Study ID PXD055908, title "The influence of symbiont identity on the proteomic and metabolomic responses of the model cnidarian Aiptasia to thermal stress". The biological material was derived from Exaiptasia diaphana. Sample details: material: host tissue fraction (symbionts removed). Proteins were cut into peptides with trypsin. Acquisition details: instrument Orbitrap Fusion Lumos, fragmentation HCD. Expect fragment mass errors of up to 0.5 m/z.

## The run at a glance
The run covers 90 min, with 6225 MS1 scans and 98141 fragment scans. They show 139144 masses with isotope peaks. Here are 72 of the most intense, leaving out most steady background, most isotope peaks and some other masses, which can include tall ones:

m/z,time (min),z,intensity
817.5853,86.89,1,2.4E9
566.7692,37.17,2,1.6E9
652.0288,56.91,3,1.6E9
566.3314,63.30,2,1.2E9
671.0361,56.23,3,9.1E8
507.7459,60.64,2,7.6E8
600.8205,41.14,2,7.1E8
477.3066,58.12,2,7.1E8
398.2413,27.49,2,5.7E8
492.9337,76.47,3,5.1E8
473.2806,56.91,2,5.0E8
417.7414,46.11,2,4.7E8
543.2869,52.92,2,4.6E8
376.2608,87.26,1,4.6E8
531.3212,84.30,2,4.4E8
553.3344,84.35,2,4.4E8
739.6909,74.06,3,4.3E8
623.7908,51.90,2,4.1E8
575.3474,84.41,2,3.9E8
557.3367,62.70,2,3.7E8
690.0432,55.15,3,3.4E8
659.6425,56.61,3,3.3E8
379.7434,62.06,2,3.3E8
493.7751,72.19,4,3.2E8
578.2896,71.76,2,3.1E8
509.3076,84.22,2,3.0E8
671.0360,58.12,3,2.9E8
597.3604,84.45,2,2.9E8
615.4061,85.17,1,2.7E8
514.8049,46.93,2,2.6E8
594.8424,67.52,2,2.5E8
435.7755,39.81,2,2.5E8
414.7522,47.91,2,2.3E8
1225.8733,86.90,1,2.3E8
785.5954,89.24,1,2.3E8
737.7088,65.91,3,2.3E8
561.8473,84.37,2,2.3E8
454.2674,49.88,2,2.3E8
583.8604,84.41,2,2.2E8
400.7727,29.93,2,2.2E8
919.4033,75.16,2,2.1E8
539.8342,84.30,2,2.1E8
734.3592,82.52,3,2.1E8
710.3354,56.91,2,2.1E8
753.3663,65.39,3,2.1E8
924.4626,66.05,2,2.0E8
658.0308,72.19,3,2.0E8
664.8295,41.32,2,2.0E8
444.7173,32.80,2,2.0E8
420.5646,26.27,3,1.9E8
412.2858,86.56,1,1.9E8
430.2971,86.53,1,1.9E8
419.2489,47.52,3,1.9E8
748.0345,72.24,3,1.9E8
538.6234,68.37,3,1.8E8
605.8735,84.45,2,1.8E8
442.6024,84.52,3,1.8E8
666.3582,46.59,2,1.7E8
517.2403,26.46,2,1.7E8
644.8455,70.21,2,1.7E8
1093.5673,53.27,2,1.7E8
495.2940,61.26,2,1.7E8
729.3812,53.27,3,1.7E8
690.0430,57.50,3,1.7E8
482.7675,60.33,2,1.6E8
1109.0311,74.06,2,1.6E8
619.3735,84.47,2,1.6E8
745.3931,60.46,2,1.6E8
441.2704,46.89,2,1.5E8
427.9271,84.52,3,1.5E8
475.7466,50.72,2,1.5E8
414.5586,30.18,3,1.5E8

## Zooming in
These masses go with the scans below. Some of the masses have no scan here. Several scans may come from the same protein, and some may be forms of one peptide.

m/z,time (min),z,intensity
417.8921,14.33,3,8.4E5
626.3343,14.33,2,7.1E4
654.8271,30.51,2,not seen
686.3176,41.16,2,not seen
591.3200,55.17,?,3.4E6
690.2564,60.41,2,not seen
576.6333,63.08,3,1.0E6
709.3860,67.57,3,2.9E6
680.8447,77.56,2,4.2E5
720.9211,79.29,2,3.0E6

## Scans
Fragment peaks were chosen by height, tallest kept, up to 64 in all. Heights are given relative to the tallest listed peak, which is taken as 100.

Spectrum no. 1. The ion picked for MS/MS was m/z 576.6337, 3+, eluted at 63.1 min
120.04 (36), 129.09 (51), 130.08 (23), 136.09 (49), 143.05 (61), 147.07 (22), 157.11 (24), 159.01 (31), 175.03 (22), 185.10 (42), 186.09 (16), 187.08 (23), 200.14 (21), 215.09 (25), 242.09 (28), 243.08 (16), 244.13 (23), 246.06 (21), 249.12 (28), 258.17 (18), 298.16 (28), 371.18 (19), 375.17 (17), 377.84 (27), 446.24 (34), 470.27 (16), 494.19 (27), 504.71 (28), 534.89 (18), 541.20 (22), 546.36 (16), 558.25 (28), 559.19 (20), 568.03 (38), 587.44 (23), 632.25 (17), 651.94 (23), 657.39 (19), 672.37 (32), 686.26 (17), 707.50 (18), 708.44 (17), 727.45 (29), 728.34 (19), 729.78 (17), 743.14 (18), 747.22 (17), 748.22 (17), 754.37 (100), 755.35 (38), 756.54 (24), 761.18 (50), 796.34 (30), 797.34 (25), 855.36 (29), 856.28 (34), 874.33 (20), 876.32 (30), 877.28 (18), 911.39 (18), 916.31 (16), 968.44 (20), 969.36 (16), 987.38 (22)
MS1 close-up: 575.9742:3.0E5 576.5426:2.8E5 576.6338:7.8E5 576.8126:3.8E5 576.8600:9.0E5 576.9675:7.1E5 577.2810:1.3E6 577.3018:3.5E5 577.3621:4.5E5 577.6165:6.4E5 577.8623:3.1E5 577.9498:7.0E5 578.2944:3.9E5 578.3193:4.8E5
Best candidate: AGQQGLSVAFDLATH(+57.02)R, probability 90%
Explained peaks:
mz,ion
175.03,y1
185.10,y2++
470.27,y3
541.20,y4
916.31,y7
987.38,y8
494.19,y8++
587.44,y10++
672.37,y12++
129.09,b2
371.18,b8++
157.11,y1-H2O
120.04,immonium F

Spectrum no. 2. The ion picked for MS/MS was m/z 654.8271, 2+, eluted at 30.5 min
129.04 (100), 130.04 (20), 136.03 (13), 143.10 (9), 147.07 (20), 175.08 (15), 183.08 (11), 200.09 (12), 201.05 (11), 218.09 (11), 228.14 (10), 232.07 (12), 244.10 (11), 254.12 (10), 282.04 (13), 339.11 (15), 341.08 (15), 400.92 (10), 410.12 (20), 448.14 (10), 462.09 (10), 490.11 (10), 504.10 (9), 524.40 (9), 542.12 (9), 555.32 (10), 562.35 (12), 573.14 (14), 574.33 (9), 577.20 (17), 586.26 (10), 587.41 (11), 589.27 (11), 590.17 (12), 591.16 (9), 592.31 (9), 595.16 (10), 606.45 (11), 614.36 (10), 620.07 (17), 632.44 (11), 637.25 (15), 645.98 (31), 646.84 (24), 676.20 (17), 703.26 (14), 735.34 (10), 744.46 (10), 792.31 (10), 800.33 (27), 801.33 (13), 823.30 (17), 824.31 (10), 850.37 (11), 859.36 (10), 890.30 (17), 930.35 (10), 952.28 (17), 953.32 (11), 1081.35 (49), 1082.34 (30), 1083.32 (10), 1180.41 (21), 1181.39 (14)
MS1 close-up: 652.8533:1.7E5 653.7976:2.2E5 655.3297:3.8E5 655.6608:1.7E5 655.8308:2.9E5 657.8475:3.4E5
Best candidate: KVEEFVESEGR, probability 99%
Explained peaks:
mz,ion
175.08,y1
232.07,y2
448.14,y4
577.20,y5
676.20,y6
823.30,y7
952.28,y8
1081.35,y9
1180.41,y10
228.14,b2
339.11,b3-H2O
930.35,b8-H2O
200.09,a2
645.98,prec-H2O++
824.31,y7 13C
953.32,y8 13C
1082.34,y9 13C
1181.39,y10 13C

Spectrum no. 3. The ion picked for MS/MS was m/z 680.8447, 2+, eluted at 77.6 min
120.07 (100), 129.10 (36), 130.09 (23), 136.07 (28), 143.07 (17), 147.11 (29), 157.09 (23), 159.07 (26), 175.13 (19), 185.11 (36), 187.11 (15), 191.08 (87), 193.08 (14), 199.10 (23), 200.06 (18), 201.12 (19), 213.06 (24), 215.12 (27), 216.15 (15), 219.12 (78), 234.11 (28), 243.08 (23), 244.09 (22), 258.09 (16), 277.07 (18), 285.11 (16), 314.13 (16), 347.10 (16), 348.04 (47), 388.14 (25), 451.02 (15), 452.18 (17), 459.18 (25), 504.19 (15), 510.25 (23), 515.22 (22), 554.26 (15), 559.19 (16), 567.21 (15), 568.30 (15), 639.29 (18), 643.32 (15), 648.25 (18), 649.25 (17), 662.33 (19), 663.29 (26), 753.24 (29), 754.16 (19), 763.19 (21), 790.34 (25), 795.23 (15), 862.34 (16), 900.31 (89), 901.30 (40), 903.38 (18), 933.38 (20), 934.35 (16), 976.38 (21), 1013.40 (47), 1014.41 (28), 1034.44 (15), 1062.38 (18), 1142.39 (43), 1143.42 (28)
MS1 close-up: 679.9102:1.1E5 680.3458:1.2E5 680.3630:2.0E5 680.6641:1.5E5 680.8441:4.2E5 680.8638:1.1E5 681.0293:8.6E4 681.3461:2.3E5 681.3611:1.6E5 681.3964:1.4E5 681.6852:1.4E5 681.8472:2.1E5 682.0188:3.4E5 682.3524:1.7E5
Best candidate: AFEIFNEYLSK, probability 99%
Explained peaks:
mz,ion
147.11,y1
234.11,y2
347.10,y3
510.25,y4
639.29,y5
753.24,y6
900.31,y7
1013.40,y8
1142.39,y9
219.12,b2
348.04,b3
129.10,y1-H2O
201.12,b2-H2O
191.08,a2
120.07,immonium F
136.07,immonium Y
901.30,y7 13C
1143.42,y9 13C

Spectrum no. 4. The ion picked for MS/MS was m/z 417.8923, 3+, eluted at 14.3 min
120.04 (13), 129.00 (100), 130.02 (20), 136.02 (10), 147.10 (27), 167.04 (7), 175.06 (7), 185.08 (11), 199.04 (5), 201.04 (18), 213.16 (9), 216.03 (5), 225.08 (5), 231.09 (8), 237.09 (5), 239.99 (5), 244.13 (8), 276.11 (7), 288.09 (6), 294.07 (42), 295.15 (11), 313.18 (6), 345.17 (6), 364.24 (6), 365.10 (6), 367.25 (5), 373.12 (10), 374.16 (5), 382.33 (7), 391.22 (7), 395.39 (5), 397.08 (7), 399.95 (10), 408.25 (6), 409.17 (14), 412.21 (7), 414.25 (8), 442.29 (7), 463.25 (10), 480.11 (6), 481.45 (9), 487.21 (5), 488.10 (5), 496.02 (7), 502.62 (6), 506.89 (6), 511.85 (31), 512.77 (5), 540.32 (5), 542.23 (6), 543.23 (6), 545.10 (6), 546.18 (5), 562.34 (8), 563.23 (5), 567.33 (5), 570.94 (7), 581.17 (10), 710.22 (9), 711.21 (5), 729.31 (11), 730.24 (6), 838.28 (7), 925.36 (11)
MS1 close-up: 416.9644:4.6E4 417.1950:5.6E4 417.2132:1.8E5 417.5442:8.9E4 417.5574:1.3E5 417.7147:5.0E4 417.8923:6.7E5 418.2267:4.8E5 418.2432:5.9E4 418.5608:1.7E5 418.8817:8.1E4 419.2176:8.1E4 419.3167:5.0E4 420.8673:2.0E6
Best candidate: KTPSKETADFK, probability 99%
Explained peaks:
mz,ion
147.10,y1
294.07,y2
409.17,y3
480.11,y4
581.17,y5
710.22,y6
838.28,y7
925.36,y8
463.25,y8++
511.85,y9++
562.34,y10++
414.25,b4
542.23,b5
129.00,y1-H2O
276.11,y2-H2O
397.08,b4-NH3
120.04,immonium F

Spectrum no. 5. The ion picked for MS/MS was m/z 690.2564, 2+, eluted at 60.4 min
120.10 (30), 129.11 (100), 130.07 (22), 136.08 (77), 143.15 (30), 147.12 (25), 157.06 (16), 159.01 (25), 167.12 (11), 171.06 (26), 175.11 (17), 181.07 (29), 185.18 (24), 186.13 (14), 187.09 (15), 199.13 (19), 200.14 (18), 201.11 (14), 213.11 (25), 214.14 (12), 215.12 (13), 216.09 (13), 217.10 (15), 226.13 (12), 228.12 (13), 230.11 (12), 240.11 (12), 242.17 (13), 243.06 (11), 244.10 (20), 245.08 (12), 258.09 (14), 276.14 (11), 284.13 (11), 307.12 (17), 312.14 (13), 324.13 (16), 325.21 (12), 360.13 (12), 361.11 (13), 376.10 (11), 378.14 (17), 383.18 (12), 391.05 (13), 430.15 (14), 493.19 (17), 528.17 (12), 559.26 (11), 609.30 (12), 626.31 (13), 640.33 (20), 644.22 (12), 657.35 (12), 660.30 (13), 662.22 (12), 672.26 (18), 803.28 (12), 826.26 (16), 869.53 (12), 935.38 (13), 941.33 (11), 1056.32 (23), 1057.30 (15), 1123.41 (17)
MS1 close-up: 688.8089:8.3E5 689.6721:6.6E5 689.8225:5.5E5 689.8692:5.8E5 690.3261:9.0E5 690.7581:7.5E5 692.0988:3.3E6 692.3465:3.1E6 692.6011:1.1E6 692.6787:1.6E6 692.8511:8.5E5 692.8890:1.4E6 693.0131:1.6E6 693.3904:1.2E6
Best candidate: YC(+57.02)DDWFDAC(+57.02)K, probability 99%
Explained peaks:
mz,ion
147.12,y1
307.12,y2
378.14,y3
493.19,y4
640.33,y5
826.26,y6
941.33,y7
1056.32,y8
324.13,b2
129.11,y1-H2O
360.13,y3-H2O
361.11,y3-NH3
120.10,immonium F
159.01,immonium W
1057.30,y8 13C

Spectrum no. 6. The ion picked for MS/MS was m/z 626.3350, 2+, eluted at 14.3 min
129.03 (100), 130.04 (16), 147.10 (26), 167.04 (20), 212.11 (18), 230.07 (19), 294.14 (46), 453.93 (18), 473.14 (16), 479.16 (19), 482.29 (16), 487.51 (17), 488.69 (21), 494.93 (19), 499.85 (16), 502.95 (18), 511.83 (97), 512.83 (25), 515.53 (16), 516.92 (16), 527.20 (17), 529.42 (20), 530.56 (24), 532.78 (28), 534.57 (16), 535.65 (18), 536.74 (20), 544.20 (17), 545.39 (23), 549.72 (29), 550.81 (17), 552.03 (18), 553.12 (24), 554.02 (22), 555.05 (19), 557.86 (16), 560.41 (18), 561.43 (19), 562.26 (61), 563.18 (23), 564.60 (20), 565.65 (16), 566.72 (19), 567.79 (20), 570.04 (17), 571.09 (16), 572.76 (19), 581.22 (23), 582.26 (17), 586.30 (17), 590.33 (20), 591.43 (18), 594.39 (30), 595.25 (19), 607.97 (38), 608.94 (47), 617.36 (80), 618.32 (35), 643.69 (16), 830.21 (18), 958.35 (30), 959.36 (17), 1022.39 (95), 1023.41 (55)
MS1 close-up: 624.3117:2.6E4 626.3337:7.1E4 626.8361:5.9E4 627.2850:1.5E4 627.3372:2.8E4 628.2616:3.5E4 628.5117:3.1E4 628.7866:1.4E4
The same neutral mass as scan 4, in a different charge state and at about the same time. The peaks in common include that scan's y1, y2, y5, y9++ and y10++.
Best candidate: KTPSKETADFK, probability 95%
Explained peaks:
mz,ion
147.10,y1
294.14,y2
581.22,y5
1022.39,y9
511.83,y9++
562.26,y10++
230.07,b2
958.35,b9
129.03,y1-H2O
212.11,b2-H2O
617.36,prec-H2O++
959.36,b9 13C
1023.41,y9 13C

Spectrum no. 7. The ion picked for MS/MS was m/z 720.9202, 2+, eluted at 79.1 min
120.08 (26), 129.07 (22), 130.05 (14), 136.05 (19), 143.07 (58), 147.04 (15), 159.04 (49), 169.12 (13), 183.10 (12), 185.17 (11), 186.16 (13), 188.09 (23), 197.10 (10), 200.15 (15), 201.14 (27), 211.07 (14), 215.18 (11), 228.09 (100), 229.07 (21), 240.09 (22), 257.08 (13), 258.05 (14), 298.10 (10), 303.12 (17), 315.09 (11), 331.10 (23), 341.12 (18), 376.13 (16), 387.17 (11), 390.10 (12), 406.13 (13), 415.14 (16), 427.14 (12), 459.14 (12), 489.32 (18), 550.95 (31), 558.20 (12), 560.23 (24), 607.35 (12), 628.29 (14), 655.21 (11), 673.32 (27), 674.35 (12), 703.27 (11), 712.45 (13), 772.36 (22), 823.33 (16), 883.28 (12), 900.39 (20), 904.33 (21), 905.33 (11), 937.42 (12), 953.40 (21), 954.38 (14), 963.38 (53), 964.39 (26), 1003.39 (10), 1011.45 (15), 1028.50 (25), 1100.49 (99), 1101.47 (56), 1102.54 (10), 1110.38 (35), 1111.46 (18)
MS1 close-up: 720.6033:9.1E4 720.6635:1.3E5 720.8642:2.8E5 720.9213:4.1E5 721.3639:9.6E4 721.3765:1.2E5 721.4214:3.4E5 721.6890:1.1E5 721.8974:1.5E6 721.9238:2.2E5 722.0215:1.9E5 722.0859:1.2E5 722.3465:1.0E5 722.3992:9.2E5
Best candidate: INIPVTEVESVLK, probability 99%
Explained peaks:
mz,ion
147.04,y1
904.33,y8
1003.39,y9
1100.49,y10
550.95,y10++
607.35,y11++
228.09,b2
341.12,b3
129.07,y1-H2O
558.20,y5-NH3
211.07,b2-NH3
200.15,a2
905.33,y8 13C
1101.47,y10 13C

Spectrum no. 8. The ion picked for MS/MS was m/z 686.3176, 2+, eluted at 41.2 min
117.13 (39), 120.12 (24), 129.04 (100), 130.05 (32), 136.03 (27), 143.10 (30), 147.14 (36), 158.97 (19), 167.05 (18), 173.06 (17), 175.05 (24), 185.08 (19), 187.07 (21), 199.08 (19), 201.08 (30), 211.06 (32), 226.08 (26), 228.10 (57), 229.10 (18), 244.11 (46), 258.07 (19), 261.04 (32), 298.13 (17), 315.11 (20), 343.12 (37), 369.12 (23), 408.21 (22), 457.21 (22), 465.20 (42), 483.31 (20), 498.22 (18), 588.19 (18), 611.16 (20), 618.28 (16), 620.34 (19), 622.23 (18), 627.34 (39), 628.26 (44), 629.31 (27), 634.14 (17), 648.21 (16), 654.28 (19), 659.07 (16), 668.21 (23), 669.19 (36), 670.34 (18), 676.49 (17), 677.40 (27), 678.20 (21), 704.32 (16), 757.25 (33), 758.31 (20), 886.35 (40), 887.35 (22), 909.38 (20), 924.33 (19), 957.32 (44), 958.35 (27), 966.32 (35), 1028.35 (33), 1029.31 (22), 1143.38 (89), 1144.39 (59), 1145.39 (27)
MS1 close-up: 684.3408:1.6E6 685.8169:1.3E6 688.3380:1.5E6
Best candidate: VQDAAEEYGFNK as its M+1 isotope, probability 99%
Explained peaks:
mz,ion
147.14,y1
261.04,y2
408.21,y3
465.20,y4
628.26,y5
757.25,y6
886.35,y7
957.32,y8
1028.35,y9
1143.38,y10
228.10,b2
343.12,b3
129.04,y1-H2O
611.16,y5-NH3
211.06,b2-NH3
315.11,a3
457.21,a5
120.12,immonium F
136.03,immonium Y
758.31,y6 13C
887.35,y7 13C
958.35,y8 13C
1029.31,y9 13C
1144.39,y10 13C

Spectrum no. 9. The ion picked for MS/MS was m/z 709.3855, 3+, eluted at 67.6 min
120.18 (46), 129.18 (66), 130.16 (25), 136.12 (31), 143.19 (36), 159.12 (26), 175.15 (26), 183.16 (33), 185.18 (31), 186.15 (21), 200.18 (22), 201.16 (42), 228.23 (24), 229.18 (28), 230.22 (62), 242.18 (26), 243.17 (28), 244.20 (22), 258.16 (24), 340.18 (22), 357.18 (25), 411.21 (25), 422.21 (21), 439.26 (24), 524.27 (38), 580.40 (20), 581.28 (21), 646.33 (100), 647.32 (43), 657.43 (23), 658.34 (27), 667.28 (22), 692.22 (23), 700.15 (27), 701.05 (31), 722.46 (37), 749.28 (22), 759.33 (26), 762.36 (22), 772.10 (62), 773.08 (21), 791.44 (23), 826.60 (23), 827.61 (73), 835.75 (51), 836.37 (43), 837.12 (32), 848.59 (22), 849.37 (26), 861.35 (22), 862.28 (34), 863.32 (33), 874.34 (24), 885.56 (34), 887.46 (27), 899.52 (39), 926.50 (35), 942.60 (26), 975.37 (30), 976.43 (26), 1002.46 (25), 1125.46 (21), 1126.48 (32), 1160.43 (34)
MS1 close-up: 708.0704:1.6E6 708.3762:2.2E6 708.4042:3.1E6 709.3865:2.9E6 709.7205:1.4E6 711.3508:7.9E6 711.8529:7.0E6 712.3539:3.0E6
Best candidate: GANNVQVEAQLDKIPVFQR, probability 99%
Explained peaks:
mz,ion
175.15,y1
646.33,y5
759.33,y6
887.46,y7
1002.46,y8
658.34,y11++
722.46,y12++
772.10,y13++
835.75,y14++
885.56,y15++
942.60,y16++
129.18,b2
243.17,b3
357.18,b4
340.18,b4-NH3
439.26,b5-NH3 or y11+++
120.18,immonium F
647.32,y5 13C

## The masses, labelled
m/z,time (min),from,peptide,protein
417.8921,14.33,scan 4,KTPSKETADFK,Folate receptor-like domain-containing protein (A0A913XAG7)
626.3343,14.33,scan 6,KTPSKETADFK,Folate receptor-like domain-containing protein (A0A913XAG7)
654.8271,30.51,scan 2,KVEEFVESEGR,methylmalonyl-CoA mutase (A0A913XP54)
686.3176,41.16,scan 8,VQDAAEEYGFNK as its M+1 isotope,Uncharacterized protein (A0A913XRN7)
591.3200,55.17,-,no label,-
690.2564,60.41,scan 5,YC(+57.02)DDWFDAC(+57.02)K,Folate receptor-like domain-containing protein (A0A913XAG7)
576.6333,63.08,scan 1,AGQQGLSVAFDLATH(+57.02)R,methylmalonyl-CoA mutase (A0A913XP54)
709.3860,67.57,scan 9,GANNVQVEAQLDKIPVFQR,Neutral alpha-glucosidase AB (A0A913XP67)
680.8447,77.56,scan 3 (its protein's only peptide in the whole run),AFEIFNEYLSK,Regulator of G-protein signaling 7 (A0A913XCJ0) (rests on one peptide)
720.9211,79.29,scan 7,INIPVTEVESVLK,Uncharacterized protein (A0A913XRN7)

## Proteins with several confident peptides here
- Scans 1 and 2: 2 peptides of methylmalonyl-CoA mutase (A0A913XP54). These scans cover residues 124-139 and 598-608 of its 747 residues.
- Scans 4, 5 and 6: 2 peptides of Folate receptor-like domain-containing protein (A0A913XAG7). These scans cover residues 39-49 and 127-136 of its 236 residues.
- Scans 7 and 8: 2 peptides of Uncharacterized protein (A0A913XRN7). These scans cover residues 493-504 and 534-546 of its 593 residues.